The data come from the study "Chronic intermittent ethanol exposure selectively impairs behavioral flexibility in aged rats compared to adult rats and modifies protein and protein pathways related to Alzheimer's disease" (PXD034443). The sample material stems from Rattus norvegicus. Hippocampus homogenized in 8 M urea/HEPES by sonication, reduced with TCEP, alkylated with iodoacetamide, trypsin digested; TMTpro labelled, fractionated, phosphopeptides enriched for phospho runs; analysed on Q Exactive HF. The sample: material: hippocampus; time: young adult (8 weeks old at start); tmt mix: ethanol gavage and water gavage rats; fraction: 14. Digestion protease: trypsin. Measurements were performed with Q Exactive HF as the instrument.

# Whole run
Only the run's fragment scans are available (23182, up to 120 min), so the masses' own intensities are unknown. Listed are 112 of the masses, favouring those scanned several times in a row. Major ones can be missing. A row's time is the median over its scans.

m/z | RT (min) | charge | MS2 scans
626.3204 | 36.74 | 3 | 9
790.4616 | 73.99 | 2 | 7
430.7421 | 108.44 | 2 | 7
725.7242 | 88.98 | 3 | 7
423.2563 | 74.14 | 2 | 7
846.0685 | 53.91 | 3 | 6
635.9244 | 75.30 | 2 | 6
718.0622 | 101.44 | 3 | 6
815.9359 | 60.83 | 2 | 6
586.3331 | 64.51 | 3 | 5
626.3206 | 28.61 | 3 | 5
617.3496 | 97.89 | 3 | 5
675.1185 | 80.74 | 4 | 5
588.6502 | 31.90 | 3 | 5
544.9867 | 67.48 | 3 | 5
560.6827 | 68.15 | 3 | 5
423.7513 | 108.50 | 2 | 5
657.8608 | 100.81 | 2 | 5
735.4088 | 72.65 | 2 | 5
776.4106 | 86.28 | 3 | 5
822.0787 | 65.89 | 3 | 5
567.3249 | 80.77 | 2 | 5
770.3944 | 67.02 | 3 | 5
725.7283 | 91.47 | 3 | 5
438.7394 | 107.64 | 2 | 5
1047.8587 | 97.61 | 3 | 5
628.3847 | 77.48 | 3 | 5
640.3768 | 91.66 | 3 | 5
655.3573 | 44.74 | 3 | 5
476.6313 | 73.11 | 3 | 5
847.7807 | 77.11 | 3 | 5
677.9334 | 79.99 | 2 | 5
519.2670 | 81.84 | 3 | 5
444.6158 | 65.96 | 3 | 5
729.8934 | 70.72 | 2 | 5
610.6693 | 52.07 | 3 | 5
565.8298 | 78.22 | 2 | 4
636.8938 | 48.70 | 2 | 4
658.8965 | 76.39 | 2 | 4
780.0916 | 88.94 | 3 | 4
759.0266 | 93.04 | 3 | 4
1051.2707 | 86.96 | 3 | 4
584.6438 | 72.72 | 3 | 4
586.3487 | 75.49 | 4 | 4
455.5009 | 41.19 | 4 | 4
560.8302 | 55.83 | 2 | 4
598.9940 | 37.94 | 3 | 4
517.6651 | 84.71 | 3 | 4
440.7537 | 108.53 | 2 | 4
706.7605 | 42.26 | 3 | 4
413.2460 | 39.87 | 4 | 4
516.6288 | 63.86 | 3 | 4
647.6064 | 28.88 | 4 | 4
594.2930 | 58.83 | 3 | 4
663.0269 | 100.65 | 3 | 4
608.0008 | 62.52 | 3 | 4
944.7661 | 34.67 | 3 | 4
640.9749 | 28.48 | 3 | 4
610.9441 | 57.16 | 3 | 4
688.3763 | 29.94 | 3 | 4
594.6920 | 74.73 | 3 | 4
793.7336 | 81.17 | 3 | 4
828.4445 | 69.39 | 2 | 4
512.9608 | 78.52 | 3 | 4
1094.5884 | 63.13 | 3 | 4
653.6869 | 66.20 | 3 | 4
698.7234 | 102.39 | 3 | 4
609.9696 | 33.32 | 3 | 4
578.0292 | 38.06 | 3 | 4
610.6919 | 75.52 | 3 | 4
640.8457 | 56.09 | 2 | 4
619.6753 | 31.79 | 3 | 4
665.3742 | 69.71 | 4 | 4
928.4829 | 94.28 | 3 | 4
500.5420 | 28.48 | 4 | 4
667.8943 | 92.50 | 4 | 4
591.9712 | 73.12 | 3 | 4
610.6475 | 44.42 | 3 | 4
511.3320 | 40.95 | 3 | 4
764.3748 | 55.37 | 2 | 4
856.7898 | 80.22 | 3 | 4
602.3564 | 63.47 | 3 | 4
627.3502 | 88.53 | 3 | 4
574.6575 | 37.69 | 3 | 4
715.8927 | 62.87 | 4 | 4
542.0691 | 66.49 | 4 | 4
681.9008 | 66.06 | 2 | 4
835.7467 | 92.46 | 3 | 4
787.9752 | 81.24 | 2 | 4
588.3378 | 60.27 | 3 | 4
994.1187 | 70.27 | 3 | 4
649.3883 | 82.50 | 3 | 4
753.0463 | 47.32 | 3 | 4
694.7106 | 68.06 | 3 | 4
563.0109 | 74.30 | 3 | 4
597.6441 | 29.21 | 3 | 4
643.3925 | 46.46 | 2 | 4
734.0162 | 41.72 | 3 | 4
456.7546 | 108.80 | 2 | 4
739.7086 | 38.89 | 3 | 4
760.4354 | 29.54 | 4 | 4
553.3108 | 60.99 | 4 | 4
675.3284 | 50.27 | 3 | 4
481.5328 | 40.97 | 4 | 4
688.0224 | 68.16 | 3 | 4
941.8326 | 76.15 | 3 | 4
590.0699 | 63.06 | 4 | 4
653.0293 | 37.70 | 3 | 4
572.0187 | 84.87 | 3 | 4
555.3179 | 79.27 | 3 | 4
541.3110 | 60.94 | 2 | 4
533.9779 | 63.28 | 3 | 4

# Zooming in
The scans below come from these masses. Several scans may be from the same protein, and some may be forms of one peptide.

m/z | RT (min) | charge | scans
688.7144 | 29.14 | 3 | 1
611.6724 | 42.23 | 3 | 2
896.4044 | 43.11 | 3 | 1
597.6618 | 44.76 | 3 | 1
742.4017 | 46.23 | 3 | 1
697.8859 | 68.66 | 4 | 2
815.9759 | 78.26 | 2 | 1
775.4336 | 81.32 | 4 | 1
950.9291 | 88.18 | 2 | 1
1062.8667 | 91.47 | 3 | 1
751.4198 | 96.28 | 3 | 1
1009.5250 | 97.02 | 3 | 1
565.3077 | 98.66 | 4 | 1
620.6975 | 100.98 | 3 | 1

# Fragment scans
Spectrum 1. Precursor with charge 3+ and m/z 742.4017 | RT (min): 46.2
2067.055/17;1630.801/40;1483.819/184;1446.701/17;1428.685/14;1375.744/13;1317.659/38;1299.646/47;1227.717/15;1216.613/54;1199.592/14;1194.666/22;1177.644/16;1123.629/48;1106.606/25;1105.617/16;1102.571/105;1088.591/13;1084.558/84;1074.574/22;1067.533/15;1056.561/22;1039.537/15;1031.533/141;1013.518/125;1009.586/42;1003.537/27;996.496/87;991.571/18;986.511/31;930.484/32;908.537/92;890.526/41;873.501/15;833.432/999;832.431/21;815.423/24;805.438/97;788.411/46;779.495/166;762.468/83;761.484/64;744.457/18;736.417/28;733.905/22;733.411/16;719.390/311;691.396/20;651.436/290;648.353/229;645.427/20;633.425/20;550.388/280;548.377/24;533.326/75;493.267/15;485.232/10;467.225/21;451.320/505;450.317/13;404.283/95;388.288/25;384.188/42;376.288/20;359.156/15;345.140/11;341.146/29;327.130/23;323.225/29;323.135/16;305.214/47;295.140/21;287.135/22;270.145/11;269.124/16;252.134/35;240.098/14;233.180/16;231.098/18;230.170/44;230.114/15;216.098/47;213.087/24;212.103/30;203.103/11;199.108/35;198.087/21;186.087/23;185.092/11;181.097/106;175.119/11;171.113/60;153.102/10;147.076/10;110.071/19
What each peak is:
* 171.113 = PT-CO internal
* 181.097 = PT-H2O internal
* 186.087 = AN internal
* 198.087 = NT-H2O internal
* 199.108 = PT internal
* 203.103 = TE-CO internal
* 212.103 = NP internal
* 213.087 = TE-H2O internal
* 216.098 = NT internal
* 230.114 = QT internal
* 231.098 = TE internal
* 252.134 = PTA-H2O internal
* 269.124 = TAN-H2O internal
* 270.145 = PTA internal
* 287.135 = TAN internal
* 305.214 = tag ion
* 327.130 = NTE-H2O internal
* 341.146 = TEQ-H2O internal
* 345.140 = NTE internal
* 359.156 = TEQ internal
* 376.288 = a1
* 384.188 = ANPT internal
* 404.283 = b1
* 451.320 = y1
* 485.232 = PTANT internal
* 533.326 = b2
* 550.388 = y2
* 633.425 = y3-H2O
* 648.353 = b3
* 651.436 = y3
* 691.396 = a4
* 719.390 = b4
* 761.484 = y4-H2O
* 762.468 = y4-NH3
* 779.495 = y4
* 805.438 = a5
* 815.423 = b5-H2O
* 833.432 = b5
* 890.526 = y5-H2O
* 908.537 = y5
* 930.484 = b6
* 991.571 = y6-H2O
* 1003.537 = a7
* 1009.586 = y6
* 1013.518 = b7-H2O
* 1031.533 = b7
* 1074.574 = a8
* 1084.558 = b8-H2O
* 1102.571 = b8
* 1105.617 = y7-H2O
* 1106.606 = y7-NH3
* 1123.629 = y7
* 1177.644 = y8-NH3
* 1194.666 = y8
* 1199.592 = b9-NH3
* 1216.613 = b9
* 1299.646 = b10-H2O
* 1317.659 = b10
* 1375.744 = y10-NH3
* 1428.685 = b11-H2O
* 1446.701 = b11
Sequences that fit:
1. [+304.2071]-VEN[+0.9840]ANPTANTEQTVK[+304.2071] - 99%
From: Leucine-rich repeat-containing protein 7 (Lrrc7, P70587)

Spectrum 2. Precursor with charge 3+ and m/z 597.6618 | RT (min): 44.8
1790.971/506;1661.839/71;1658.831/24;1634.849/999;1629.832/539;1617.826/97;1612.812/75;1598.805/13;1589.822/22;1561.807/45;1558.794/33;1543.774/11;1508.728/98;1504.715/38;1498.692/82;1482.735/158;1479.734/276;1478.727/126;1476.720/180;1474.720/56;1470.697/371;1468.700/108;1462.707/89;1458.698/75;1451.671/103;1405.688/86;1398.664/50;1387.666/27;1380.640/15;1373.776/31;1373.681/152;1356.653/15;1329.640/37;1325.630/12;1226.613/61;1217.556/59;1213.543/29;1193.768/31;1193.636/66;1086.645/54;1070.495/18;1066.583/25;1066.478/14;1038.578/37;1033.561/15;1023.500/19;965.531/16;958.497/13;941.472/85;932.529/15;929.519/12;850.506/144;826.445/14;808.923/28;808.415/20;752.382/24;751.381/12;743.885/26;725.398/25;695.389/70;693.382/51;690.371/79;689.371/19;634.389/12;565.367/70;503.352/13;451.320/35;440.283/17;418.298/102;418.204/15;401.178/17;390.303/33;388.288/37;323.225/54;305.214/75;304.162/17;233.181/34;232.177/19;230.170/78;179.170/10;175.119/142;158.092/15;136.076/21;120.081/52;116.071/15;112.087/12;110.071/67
What each peak is:
* 112.087 = immonium R-NH3
* 120.081 = immonium F
* 158.092 = y1-NH3
* 175.119 = y1
* 304.162 = y2
* 305.214 = tag ion
* 390.303 = a1
* 401.178 = y3-NH3
* 418.204 = y3
* 418.298 = b1
* 565.367 = b2
* 725.398 = b3
* 826.445 = b4
* 850.506 = y4
* 941.472 = b5
* 965.531 = y5
* 1066.583 = y6
* 1226.613 = y7
* 1356.653 = y8-NH3
* 1373.681 = y8
* 1373.776 = b6
* 1790.971 = parent
Sequences that fit:
1. [+304.2071]-LFC[+57.0215]TDK[+304.2071]NER - 99%
From: Protein argonaute-2 (Ago2, Q9QZ81)

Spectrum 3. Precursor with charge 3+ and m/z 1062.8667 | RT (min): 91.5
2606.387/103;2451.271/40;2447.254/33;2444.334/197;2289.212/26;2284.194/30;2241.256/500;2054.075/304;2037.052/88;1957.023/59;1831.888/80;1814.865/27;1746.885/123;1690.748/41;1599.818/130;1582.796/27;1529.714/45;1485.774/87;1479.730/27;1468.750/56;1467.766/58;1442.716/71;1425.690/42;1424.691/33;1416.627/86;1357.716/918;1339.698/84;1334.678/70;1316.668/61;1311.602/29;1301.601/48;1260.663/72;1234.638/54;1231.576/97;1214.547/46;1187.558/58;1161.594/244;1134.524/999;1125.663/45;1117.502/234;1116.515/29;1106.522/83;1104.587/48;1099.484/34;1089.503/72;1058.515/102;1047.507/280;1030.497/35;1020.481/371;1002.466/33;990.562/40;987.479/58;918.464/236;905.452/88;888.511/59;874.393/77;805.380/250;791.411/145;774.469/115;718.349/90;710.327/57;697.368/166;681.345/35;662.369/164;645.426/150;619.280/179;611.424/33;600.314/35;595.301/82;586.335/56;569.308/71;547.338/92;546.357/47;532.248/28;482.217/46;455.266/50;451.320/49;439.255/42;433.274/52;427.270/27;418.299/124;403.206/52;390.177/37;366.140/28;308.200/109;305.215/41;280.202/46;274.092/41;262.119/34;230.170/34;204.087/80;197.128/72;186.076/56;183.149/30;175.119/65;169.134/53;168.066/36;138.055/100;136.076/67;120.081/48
What each peak is:
* 120.081 = immonium F
* 175.119 = y1
* 305.215 = tag ion
* 308.200 = PPI internal
* 390.177 = FNQ internal
* 403.206 = y3
* 418.299 = b1
* 439.255 = PVIE internal
* 455.266 = PPIF internal
* 532.248 = y4
* 547.338 = b2
* 569.308 = PPIFN internal
* 600.314 = PIFNQ internal
* 619.280 = y5
* 662.369 = b3
* 697.368 = PPIFNQ internal
* 718.349 = y6
* 791.411 = b4
* 805.380 = y7
* 905.452 = b5
* 918.464 = y8
* 1002.466 = b6-H2O
* 1020.481 = b6
* 1047.507 = y9
* 1106.522 = a7
* 1116.515 = b7-H2O
* 1117.502 = b7-NH3
* 1134.524 = b7
* 1214.547 = b8-NH3
* 1231.576 = b8
* 1311.602 = b9-NH3
* 1339.698 = y12-NH3
* 1424.691 = b10-NH3
* 1425.690 = b10-NH3 M+1
Sequences that fit:
1. [+304.2071]-LEDENDNPPIFNQPVIELSVSENNR - 99%
From: Protocadherin 9 (Pcdh9, A0A8I5ZK96)

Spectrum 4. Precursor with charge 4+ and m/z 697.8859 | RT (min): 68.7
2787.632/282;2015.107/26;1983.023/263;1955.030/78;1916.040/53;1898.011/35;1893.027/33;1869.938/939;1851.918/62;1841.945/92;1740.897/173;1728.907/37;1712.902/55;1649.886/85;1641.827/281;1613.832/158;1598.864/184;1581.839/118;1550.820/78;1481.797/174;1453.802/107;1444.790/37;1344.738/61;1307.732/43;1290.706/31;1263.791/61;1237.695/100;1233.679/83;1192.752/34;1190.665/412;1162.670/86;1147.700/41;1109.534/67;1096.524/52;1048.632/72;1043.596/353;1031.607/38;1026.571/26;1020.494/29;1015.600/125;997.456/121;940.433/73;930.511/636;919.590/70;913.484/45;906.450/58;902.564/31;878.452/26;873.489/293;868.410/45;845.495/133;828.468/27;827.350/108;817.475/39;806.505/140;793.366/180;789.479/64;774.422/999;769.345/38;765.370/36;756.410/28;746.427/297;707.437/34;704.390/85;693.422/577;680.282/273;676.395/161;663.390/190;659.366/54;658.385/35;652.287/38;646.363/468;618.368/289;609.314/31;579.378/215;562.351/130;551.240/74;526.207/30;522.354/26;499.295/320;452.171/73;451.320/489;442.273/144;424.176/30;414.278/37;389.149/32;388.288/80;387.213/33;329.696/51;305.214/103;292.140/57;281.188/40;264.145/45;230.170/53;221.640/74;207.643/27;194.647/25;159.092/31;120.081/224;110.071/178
What each peak is:
* 110.071 = immonium H
* 120.081 = immonium F
* 221.640 = b1²⁺
* 292.140 = PGH internal
* 305.214 = tag ion
* 389.149 = C[+57.0215]VE internal
* 414.278 = a1
* 442.273 = b1
* 451.320 = y1
* 452.171 = PGHC[+57.0215] internal
* 499.295 = b2
* 526.207 = HC[+57.0215]VE internal
* 551.240 = PGHC[+57.0215]V internal
* 562.351 = y2-NH3
* 579.378 = y2
* 618.368 = a3
* 646.363 = b3
* 676.395 = y3-NH3
* 680.282 = PGHC[+57.0215]VE internal
* 693.422 = y3
* 746.427 = a4
* 756.410 = b4-H2O
* 774.422 = b4
* 789.479 = y4-NH3
* 806.505 = y4
* 845.495 = a5
* 873.489 = b5
* 902.564 = y5-NH3
* 913.484 = b6-NH3
* 919.590 = y5
* 930.511 = b6
* 1015.600 = a7
* 1026.571 = b7-NH3
* 1031.607 = y6-NH3
* 1043.596 = b7
* 1048.632 = y6
* 1147.700 = y7
* 1162.670 = a8
* 1190.665 = b8
* 1290.706 = y8-NH3
* 1307.732 = y8
* 1344.738 = b10
* 1444.790 = y9
* 1453.802 = a11
* 1481.797 = b11
* 1581.839 = y11-NH3
* 1598.864 = y11
* 1613.832 = a12
* 1641.827 = b12
* 1712.902 = a13
* 1728.907 = y12-NH3
* 1740.897 = b13
* 1841.945 = a14
* 1851.918 = b14-H2O
* 1869.938 = b14
* 1898.011 = y14-H2O
* 1916.040 = y14
* 1955.030 = a15
* 1983.023 = b15
* 2015.107 = y15
Sequences that fit:
1. [+304.2071]-HGFQVGLFPGHC[+57.0215]VELINQK[+304.2071] - 99%
From: Rho GTPase activating protein 32 (Arhgap32, A0ABK0LN08)

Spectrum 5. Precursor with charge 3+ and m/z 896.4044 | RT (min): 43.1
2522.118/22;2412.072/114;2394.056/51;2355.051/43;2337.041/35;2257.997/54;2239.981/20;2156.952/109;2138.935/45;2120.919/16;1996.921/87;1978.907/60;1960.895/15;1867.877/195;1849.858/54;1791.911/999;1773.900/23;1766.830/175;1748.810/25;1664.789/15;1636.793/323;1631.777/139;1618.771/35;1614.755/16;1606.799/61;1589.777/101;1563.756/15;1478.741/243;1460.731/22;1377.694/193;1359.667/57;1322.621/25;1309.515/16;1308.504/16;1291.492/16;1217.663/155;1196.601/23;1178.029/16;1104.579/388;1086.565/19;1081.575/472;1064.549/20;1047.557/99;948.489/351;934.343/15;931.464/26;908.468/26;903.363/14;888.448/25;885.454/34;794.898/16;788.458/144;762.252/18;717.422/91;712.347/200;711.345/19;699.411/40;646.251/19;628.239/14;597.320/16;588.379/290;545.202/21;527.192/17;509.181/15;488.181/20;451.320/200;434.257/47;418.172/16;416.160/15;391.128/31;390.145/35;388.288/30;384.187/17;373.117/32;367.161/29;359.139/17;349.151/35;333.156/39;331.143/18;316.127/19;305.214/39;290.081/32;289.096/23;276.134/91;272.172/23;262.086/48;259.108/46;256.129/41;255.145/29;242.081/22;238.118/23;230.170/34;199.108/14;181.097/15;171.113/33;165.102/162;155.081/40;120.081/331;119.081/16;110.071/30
What each peak is:
* 110.071 = immonium H
* 120.081 = immonium F
* 155.081 = GP internal
* 171.113 = LG internal
* 181.097 = PT-H2O internal
* 199.108 = PT internal
* 238.118 = GPT-H2O internal
* 256.129 = GPT internal
* 259.108 = b2-NH3
* 262.086 = TC[+57.0215] internal
* 276.134 = b2
* 289.096 = C[+57.0215]Q internal
* 290.081 = C[+57.0215]E internal
* 305.214 = tag ion
* 316.127 = b3-NH3
* 331.143 = C[+57.0215]LG internal
* 333.156 = b3
* 359.139 = PTC[+57.0215] internal
* 373.117 = TC[+57.0215]E-H2O internal
* 384.187 = QGPT internal
* 390.145 = TC[+57.0215]Q internal
* 391.128 = TC[+57.0215]E internal
* 416.160 = GPTC[+57.0215] internal
* 451.320 = y1
* 488.181 = PTC[+57.0215]E internal
* 588.379 = y2
* 699.411 = y3-H2O
* 717.422 = y3
* 788.458 = y4
* 794.898 = y11-H2O²⁺
* 903.363 = b8-H2O
* 931.464 = y5-NH3
* 948.489 = y5
* 1047.557 = y6
* 1086.565 = y7-H2O
* 1104.579 = y7
* 1178.029 = y17²⁺
* 1217.663 = y8
* 1377.694 = y9
* 1460.731 = y10-H2O
* 1478.741 = y10
* 1589.777 = y11-NH3
* 1606.799 = y11
* 1748.810 = y12-H2O
* 1766.830 = y12
* 1849.858 = y13-H2O
* 1867.877 = y13
* 1978.907 = y14-H2O
* 1996.921 = y14
* 2138.935 = y15-H2O
* 2156.952 = y15
* 2239.981 = y16-H2O
* 2257.997 = y16
* 2337.041 = y17-H2O
* 2355.051 = y17
* 2394.056 = y18-H2O
* 2412.072 = y18
* 2522.118 = y19-H2O
Sequences that fit:
1. FQGPTC[+57.0215]ETC[+57.0215]QTC[+57.0215]LGVC[+57.0215]AEHK[+304.2071] - 99%
From: Integrin beta-1 (Itgb1, P49134)

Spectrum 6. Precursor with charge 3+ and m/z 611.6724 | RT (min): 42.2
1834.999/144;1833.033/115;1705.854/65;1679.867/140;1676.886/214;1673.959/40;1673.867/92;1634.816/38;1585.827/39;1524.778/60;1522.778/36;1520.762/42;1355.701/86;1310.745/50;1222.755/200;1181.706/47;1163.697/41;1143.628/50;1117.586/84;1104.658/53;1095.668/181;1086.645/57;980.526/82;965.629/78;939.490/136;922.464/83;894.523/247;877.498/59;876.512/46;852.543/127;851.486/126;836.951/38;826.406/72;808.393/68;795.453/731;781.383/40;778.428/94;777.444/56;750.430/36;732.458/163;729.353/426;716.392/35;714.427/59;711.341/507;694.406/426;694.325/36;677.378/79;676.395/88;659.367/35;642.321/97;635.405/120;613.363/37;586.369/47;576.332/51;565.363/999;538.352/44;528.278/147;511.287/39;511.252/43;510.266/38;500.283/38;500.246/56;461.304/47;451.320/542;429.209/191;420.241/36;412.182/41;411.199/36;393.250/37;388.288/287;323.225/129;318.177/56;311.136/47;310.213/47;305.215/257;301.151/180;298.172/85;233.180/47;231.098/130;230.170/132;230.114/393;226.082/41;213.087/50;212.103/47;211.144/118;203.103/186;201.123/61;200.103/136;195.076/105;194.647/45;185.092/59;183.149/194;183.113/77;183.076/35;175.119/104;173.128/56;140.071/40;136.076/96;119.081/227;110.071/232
What each peak is:
* 173.128 = VT-CO internal
* 183.113 = VT-H2O internal
* 183.149 = PI-CO internal
* 185.092 = SP internal
* 200.103 = QA internal
* 201.123 = VT internal
* 203.103 = TE-CO internal
* 211.144 = PI internal
* 212.103 = b2-H2O
* 213.087 = b2-NH3
* 230.114 = b2
* 231.098 = TE internal
* 301.151 = b3
* 305.215 = tag ion
* 310.213 = PIV internal
* 411.199 = b4-H2O
* 412.182 = b4-NH3
* 429.209 = b4
* 451.320 = y1
* 500.283 = a5
* 510.266 = b5-H2O
* 511.252 = b5-NH3
* 528.278 = b5
* 565.363 = y2
* 642.321 = b6
* 676.395 = y3-H2O
* 677.378 = y3-NH3
* 694.406 = y3
* 711.341 = b7-H2O
* 729.353 = b7
* 777.444 = y4-H2O
* 778.428 = y4-NH3
* 795.453 = y4
* 808.393 = b8-H2O
* 826.406 = b8
* 876.512 = y5-H2O
* 877.498 = y5-NH3
* 894.523 = y5
* 922.464 = b9-NH3
* 939.490 = b9
* 1086.645 = y7-H2O
* 1104.658 = y7
Sequences that fit:
1. TQAQVNSPIVTENK[+304.2071] - 99%
From: Rho GTPase activating protein 32 (Arhgap32, A0ABK0LN08)

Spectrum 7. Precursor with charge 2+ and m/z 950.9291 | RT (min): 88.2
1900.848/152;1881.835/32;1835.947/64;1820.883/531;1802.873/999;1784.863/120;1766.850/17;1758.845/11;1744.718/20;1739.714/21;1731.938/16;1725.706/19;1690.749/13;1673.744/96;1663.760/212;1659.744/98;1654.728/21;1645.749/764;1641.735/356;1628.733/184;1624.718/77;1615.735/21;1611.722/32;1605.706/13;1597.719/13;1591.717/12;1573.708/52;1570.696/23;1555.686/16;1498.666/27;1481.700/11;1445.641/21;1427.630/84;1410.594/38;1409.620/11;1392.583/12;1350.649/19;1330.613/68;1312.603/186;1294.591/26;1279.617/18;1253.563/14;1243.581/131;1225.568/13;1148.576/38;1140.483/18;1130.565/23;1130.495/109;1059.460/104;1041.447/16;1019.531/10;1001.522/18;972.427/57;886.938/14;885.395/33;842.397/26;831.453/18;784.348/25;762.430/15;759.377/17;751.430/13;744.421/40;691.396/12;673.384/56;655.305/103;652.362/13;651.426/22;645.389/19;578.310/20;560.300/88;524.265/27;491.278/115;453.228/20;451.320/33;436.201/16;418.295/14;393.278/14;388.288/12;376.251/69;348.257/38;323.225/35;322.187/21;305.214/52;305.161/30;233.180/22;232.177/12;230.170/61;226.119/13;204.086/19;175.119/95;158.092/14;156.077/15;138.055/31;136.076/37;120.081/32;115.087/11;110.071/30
What each peak is:
* 120.081 = immonium F
* 158.092 = y1-NH3
* 175.119 = y1
* 305.161 = y2-NH3
* 305.214 = tag ion
* 322.187 = y2
* 348.257 = a1
* 376.251 = b1
* 436.201 = y3-NH3
* 453.228 = y3
* 491.278 = b2
* 524.265 = y4
* 560.300 = b3-H3PO4
* 655.305 = y5
* 673.384 = b4-H3PO4
* 744.421 = b5-H3PO4
* 784.348 = y6
* 831.453 = b6-H3PO4
* 842.397 = b5
* 885.395 = y7
* 972.427 = y8
* 1019.531 = b8-H3PO4
* 1041.447 = y9-H2O
* 1059.460 = y9
* 1130.495 = y10
* 1148.576 = b9-H3PO4
* 1225.568 = y11-H2O
* 1243.581 = y11
* 1279.617 = b10-H3PO4
* 1312.603 = y12-H3PO4
* 1350.649 = b11-H3PO4
* 1427.630 = y13-H3PO4
* 1481.700 = b12-H3PO4
* 1900.848 = parent
Sequences that fit:
1. [+304.2071]-ADS[+79.9663]LASSTEMAMFR - 98%
From: Leucine-rich repeat-containing protein 7 (Lrrc7, P70587)

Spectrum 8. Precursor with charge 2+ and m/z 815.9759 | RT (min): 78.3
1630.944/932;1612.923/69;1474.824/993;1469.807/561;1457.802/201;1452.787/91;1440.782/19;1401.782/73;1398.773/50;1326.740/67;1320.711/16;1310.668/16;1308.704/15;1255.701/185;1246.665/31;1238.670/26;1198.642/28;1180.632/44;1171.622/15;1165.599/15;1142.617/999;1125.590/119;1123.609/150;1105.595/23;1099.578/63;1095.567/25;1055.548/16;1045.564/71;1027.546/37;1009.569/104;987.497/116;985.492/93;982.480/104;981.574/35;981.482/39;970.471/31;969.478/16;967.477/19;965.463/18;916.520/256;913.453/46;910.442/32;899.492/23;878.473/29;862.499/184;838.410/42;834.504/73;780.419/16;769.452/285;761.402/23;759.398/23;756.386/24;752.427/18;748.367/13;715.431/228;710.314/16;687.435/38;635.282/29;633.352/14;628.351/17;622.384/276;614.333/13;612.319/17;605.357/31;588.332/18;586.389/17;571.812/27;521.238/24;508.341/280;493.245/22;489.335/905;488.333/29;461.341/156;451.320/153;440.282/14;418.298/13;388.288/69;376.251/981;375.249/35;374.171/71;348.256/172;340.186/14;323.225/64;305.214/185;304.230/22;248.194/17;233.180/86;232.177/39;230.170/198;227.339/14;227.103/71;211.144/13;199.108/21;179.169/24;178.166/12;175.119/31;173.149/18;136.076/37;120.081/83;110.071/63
What each peak is:
* 120.081 = immonium F
* 199.108 = PE-CO internal
* 211.144 = LP internal
* 227.103 = PE internal
* 305.214 = tag ion
* 340.186 = LPE internal
* 348.256 = a1
* 374.171 = PEF internal
* 376.251 = b1
* 451.320 = y1
* 461.341 = a2
* 489.335 = b2
* 508.341 = y2
* 521.238 = PEFF internal
* 571.812 = y7²⁺
* 586.389 = b3
* 605.357 = y3-NH3
* 622.384 = y3
* 628.351 = y8²⁺
* 635.282 = PEFFN internal
* 687.435 = a4
* 715.431 = b4
* 752.427 = y4-NH3
* 769.452 = y4
* 834.504 = a5
* 862.499 = b5
* 899.492 = y5-NH3
* 916.520 = y5
* 981.574 = a6
* 1009.569 = b6
* 1027.546 = y6-H2O
* 1045.564 = y6
* 1105.595 = b7-H2O
* 1123.609 = b7
* 1125.590 = y7-NH3
* 1142.617 = y7
* 1180.632 = b8
* 1238.670 = y8-NH3
* 1255.701 = y8
* 1630.944 = parent
Sequences that fit:
1. [+304.2071]-ALPEFFNGK[+304.2071] - 99%
From: SWI/SNF related, matrix associated, actin dependent regulator of chromatin, subfamily c, member 2 (Smarcc2, D4A510)

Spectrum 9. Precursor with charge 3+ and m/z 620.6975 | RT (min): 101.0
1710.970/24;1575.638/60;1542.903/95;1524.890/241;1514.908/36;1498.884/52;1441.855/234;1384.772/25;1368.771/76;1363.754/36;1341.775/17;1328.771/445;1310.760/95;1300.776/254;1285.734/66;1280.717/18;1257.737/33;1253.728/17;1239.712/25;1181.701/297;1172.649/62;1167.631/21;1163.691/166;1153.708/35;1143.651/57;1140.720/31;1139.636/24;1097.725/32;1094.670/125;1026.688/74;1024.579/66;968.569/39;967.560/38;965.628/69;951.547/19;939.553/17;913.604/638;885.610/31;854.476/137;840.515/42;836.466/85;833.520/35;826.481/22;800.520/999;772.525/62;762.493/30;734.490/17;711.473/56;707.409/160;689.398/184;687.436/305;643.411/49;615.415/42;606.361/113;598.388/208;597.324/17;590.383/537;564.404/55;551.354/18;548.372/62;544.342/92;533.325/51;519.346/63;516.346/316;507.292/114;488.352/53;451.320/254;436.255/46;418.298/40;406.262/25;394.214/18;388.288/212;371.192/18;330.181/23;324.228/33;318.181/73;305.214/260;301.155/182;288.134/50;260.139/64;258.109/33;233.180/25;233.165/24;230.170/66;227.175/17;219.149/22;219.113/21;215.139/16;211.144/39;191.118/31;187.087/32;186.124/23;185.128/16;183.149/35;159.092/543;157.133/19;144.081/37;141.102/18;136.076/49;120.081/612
What each peak is:
* 120.081 = immonium F
* 159.092 = immonium W
* 305.214 = tag ion
* 318.181 = y2
* 418.298 = b1
* 533.325 = b2
* 965.628 = b3
* 1094.670 = b4
* 1153.708 = a5
* 1163.691 = b5-H2O
* 1181.701 = b5
* 1300.776 = a6
* 1310.760 = b6-H2O
* 1328.771 = b6
* 1441.855 = b7
* 1514.908 = a8
* 1524.890 = b8-H2O
* 1542.903 = b8
* 1710.970 = b9-H2O
Sequences that fit:
1. [+304.2071]-LDK[+304.2071]ESFLTWL - 99%
From: Transcriptional coactivator YAP1 (Yap1, Q2EJA0)

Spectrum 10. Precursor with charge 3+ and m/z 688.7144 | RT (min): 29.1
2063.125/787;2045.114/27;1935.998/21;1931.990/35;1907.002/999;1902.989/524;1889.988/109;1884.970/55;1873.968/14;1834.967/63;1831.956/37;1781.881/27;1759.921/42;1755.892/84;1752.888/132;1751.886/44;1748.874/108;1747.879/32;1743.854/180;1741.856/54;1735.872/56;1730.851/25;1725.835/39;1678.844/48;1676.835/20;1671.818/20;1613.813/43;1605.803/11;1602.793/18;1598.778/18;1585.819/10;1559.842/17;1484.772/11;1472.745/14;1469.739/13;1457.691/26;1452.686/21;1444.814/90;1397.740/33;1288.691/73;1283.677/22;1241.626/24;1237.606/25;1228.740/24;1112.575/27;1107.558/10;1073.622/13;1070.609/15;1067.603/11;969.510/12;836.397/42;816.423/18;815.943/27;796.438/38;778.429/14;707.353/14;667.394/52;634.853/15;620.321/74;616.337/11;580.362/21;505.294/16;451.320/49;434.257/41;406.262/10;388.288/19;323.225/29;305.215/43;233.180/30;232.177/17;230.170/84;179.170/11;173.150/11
What each peak is:
* 305.215 = tag ion
* 406.262 = a1
* 434.257 = b1
* 451.320 = y1
* 505.294 = b2
* 580.362 = y2
* 620.321 = b3
* 634.853 = b6²⁺
* 667.394 = y3
* 707.353 = b4
* 778.429 = y4-H2O
* 796.438 = y4
* 815.943 = y9²⁺
* 836.397 = b5
* 1228.740 = y5
* 1397.740 = b7
* 1444.814 = y7
* 1484.772 = b8
* 1559.842 = y8
* 1585.819 = a9
* 1613.813 = b9
Sequences that fit:
1. [+304.2071]-EADSEK[+304.2071]ESEK[+304.2071] - 90%
From: SWI/SNF related, matrix associated, actin dependent regulator of chromatin, subfamily c, member 2 (Smarcc2, D4A510)

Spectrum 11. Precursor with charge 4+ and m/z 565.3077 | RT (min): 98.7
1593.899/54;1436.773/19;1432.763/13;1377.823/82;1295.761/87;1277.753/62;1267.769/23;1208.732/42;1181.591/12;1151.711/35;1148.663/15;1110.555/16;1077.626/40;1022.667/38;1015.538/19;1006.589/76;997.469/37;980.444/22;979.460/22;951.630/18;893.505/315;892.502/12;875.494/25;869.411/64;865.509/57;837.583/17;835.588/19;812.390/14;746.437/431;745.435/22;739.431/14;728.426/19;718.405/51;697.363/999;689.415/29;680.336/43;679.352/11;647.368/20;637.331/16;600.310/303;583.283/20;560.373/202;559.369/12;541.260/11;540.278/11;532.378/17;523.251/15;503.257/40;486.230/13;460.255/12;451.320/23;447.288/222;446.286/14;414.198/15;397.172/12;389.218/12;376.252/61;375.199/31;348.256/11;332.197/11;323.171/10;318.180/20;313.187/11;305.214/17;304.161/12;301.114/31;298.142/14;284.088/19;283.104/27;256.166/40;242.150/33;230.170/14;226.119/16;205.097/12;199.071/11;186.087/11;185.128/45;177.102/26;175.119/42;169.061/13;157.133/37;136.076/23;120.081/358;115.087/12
What each peak is:
* 120.081 = immonium F
* 157.133 = AL-CO internal
* 175.119 = y1
* 177.102 = GF-CO internal
* 185.128 = AL internal
* 186.087 = QG internal
* 205.097 = GF internal
* 226.119 = PQ internal
* 242.150 = LQ internal
* 256.166 = LAA internal
* 301.114 = QGD internal
* 304.161 = y2
* 305.214 = tag ion
* 313.187 = ALQ internal
* 318.180 = GFL internal
* 323.171 = PPQ internal
* 332.197 = FLA internal
* 348.256 = a1
* 375.199 = y3
* 376.252 = b1
* 389.218 = GFLA internal
* 414.198 = LQGD internal
* 447.288 = b2
* 486.230 = y4-NH3
* 503.257 = y4
* 523.251 = PPQAE internal
* 532.378 = a3
* 560.373 = b3
* 583.283 = y5-NH3
* 600.310 = y5
* 679.352 = y6-H2O
* 680.336 = y6-NH3
* 689.415 = b4
* 697.363 = y6
* 728.426 = b5-H2O
* 746.437 = b5
* 812.390 = y7
* 865.509 = a6
* 869.411 = y8
* 875.494 = b6-H2O
* 893.505 = b6
* 979.460 = y9-H2O
* 980.444 = y9-NH3
* 997.469 = y9
* 1006.589 = b7
* 1077.626 = b8
* 1110.555 = y10
* 1148.663 = b9
* 1181.591 = y11
Sequences that fit:
1. [+304.2071]-AALEGFLAALQGDPPQAER - 99%
From: Amyloid beta precursor like protein 1 (Aplp1, A6J9X4)

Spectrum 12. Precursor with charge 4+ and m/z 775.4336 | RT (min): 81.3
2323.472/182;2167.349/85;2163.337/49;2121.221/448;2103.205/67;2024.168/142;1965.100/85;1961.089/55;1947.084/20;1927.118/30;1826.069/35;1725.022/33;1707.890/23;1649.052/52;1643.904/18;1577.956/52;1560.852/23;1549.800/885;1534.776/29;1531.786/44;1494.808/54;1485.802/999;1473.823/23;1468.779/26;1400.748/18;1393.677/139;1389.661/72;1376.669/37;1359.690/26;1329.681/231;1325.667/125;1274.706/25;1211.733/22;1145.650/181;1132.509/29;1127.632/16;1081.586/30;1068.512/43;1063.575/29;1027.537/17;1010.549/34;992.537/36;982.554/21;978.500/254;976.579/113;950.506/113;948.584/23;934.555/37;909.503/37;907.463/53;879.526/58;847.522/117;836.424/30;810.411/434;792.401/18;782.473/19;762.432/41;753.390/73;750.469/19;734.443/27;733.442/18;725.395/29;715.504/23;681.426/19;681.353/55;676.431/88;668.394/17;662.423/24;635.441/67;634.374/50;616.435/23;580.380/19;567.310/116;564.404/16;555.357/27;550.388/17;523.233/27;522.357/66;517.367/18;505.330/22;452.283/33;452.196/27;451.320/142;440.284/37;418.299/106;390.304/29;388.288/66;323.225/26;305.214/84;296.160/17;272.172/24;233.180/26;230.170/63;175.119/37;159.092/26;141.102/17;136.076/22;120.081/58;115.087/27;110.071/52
What each peak is:
* 120.081 = immonium F
* 159.092 = immonium W
* 296.160 = PPT internal
* 305.214 = tag ion
* 451.320 = y1
* 452.283 = b1
* 505.330 = y2-NH3
* 522.357 = y2
* 567.310 = b2
* 635.441 = y3
* 681.426 = TFK[+304.2071] internal
* 725.395 = a3
* 733.442 = y4-NH3
* 750.469 = y4
* 753.390 = b3
* 782.473 = TTFK[+304.2071] internal
* 792.401 = b4-H2O
* 810.411 = b4
* 847.522 = y5
* 879.526 = PTTFK[+304.2071] internal
* 907.463 = b5
* 934.555 = y6
* 950.506 = a6
* 976.579 = PPTTFK[+304.2071] internal
* 978.500 = b6
* 1127.632 = y8-H2O
* 1145.650 = y8
* 1577.956 = y9
* 1725.022 = y10
* 1826.069 = y11
* 1927.118 = y12
* 2024.168 = y13
* 2103.205 = y14-H2O
* 2121.221 = y14
Sequences that fit:
1. [+304.2071]-FDWGPAPPTTFK[+304.2071]PNSPDLAK[+304.2071] - 99%
From: Protocadherin 9 (Pcdh9, A0A8I5ZK96)

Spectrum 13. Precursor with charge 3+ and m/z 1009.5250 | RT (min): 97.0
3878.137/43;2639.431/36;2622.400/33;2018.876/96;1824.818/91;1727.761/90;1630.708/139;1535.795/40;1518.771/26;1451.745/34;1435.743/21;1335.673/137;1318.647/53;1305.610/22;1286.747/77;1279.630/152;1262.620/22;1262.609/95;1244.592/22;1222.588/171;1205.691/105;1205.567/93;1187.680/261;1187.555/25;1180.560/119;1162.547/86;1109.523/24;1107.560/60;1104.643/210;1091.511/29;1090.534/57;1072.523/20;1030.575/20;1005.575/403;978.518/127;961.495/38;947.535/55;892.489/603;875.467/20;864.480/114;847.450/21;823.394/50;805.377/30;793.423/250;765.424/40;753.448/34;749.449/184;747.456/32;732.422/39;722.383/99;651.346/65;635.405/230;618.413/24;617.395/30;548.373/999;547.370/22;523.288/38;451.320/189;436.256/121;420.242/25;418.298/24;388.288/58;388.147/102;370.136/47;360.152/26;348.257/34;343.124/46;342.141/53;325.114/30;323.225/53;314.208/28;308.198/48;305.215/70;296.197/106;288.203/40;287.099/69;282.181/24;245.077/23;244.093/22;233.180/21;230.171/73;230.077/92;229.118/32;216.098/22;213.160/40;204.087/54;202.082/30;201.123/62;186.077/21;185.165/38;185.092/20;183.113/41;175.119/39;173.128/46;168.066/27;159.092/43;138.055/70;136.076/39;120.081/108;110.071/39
What each peak is:
* 173.128 = VT-CO internal
* 183.113 = VT-H2O internal
* 185.092 = SP internal
* 185.165 = VI-CO internal
* 201.123 = VT internal
* 202.082 = a2
* 213.160 = VI internal
* 216.098 = QS internal
* 229.118 = LD internal
* 230.077 = b2
* 244.093 = EN internal
* 245.077 = DE internal
* 287.099 = b3
* 296.197 = IVT-H2O internal
* 305.215 = tag ion
* 308.198 = PPL internal
* 314.208 = IVT internal
* 360.152 = a4
* 370.136 = b4-H2O
* 388.147 = b4
* 436.256 = PPLQ internal
* 451.320 = y1
* 523.288 = PPLQS internal
* 548.373 = y2
* 617.395 = y3-H2O
* 635.405 = y3
* 651.346 = PPLQSQ internal
* 732.422 = y4-NH3
* 749.449 = y4
* 805.377 = b8-H2O
* 823.394 = b8
* 847.450 = y5-NH3
* 864.480 = y5
* 961.495 = y6-NH3
* 978.518 = y6
* 1090.534 = y7-NH3
* 1091.511 = b11-H2O
* 1107.560 = y7
* 1109.523 = b11
* 1162.547 = b12-H2O
* 1180.560 = b12
* 1205.567 = y8-NH3
* 1222.588 = y8
* 1262.609 = b13-NH3
* 1279.630 = b13
* 1318.647 = y9-NH3
* 1335.673 = y9
* 1518.771 = y11-NH3
* 1535.795 = y11
* 2622.400 = y22-NH3
* 2639.431 = y22
Sequences that fit:
1. DNGTPPLQSQAAVIVTVLDENDNSPK[+304.2071] - 99%
From: Protocadherin 9 (Pcdh9, A0A8I5ZK96)

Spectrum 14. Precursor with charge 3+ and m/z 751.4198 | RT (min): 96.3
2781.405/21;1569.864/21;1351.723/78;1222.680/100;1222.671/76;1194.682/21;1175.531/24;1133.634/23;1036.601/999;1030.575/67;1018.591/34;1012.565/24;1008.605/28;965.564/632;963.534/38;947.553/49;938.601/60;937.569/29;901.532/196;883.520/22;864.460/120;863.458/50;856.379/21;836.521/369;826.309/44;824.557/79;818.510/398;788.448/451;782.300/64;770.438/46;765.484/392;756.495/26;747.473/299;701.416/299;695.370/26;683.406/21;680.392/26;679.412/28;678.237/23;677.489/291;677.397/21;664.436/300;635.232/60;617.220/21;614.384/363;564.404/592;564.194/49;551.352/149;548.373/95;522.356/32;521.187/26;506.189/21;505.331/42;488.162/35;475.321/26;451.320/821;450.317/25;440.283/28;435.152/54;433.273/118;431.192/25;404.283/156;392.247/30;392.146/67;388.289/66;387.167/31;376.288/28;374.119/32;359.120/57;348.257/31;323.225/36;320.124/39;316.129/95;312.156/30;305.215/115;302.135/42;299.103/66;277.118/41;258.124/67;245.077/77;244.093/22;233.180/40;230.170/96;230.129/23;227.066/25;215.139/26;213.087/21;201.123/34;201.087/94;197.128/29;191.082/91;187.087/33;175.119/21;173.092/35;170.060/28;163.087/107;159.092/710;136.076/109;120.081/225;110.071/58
What each peak is:
* 120.081 = immonium F
* 136.076 = immonium Y
* 159.092 = immonium W
* 173.092 = TA internal
* 197.128 = LT-H2O internal
* 201.087 = AE internal
* 201.123 = LS internal
* 215.139 = LT internal
* 230.129 = AW-CO internal
* 258.124 = AW internal
* 302.135 = TAE internal
* 305.215 = tag ion
* 316.129 = WE internal
* 376.288 = a1
* 387.167 = EAW internal
* 404.283 = b1
* 451.320 = y1
* 551.352 = b2
* 614.384 = y2
* 664.436 = b3
* 683.406 = y3-H2O
* 701.416 = y3
* 747.473 = b4-H2O
* 765.484 = b4
* 770.438 = y4-H2O
* 788.448 = y4
* 818.510 = b5-H2O
* 836.521 = b5
* 883.520 = y5-H2O
* 901.532 = y5
* 937.569 = a6
* 947.553 = b6-H2O
* 965.564 = b6
* 1008.605 = a7
* 1012.565 = y6-H2O
* 1018.591 = b7-H2O
* 1030.575 = y6
* 1036.601 = b7
* 1194.682 = a8
* 1222.680 = b8
* 1351.723 = b9
Sequences that fit:
1. [+304.2071]-VFLTAEAWELSSYK[+304.2071] - 99%
From: Sorting nexin 7 (Snx7, F7EXP7)

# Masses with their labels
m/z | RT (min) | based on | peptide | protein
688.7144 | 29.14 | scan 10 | [+304.2071]-EADSEK[+304.2071]ESEK[+304.2071] | Smarcc2
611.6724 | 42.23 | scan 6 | TQAQVNSPIVTENK[+304.2071] | Arhgap32
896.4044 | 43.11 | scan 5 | FQGPTC[+57.0215]ETC[+57.0215]QTC[+57.0215]LGVC[+57.0215]AEHK[+304.2071] | Itgb1
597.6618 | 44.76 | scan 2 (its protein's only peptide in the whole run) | [+304.2071]-LFC[+57.0215]TDK[+304.2071]NER | Ago2 (rests on one peptide)
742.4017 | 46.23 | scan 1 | [+304.2071]-VEN[+0.9840]ANPTANTEQTVK[+304.2071] | Lrrc7
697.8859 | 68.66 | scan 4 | [+304.2071]-HGFQVGLFPGHC[+57.0215]VELINQK[+304.2071] | Arhgap32
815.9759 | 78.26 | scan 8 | [+304.2071]-ALPEFFNGK[+304.2071] | Smarcc2
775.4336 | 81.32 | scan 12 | [+304.2071]-FDWGPAPPTTFK[+304.2071]PNSPDLAK[+304.2071] | Pcdh9
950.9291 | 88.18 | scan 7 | [+304.2071]-ADS[+79.9663]LASSTEMAMFR | Lrrc7
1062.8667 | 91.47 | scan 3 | [+304.2071]-LEDENDNPPIFNQPVIELSVSENNR | Pcdh9
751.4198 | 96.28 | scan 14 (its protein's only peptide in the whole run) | [+304.2071]-VFLTAEAWELSSYK[+304.2071] | Snx7 (rests on one peptide)
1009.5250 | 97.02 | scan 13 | DNGTPPLQSQAAVIVTVLDENDNSPK[+304.2071] | Pcdh9
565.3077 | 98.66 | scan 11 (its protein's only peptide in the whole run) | [+304.2071]-AALEGFLAALQGDPPQAER | Aplp1 (rests on one peptide)
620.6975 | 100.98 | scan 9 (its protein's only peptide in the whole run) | [+304.2071]-LDK[+304.2071]ESFLTWL | Yap1 (rests on one peptide)

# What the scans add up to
- Scans 1 and 7: 2 peptides of Leucine-rich repeat-containing protein 7 (Lrrc7, P70587). These scans cover residues 596-610 and 1116-1129 of its 1490 residues.
- Scans 3, 12 and 13: 3 peptides of Protocadherin 9 (Pcdh9, A0A8I5ZK96). These scans cover residues 459-483, 546-571 and 918-937 of its 1237 residues.
- Scans 4 and 6: 2 peptides of Rho GTPase activating protein 32 (Arhgap32, A0ABK0LN08). These scans cover residues 329-347 and 632-645 of its 2112 residues.
- Scans 8 and 10: 2 peptides of SWI/SNF related, matrix associated, actin dependent regulator of chromatin, subfamily c, member 2 (Smarcc2, D4A510). These scans cover residues 445-453 and 834-843 of its 1247 residues.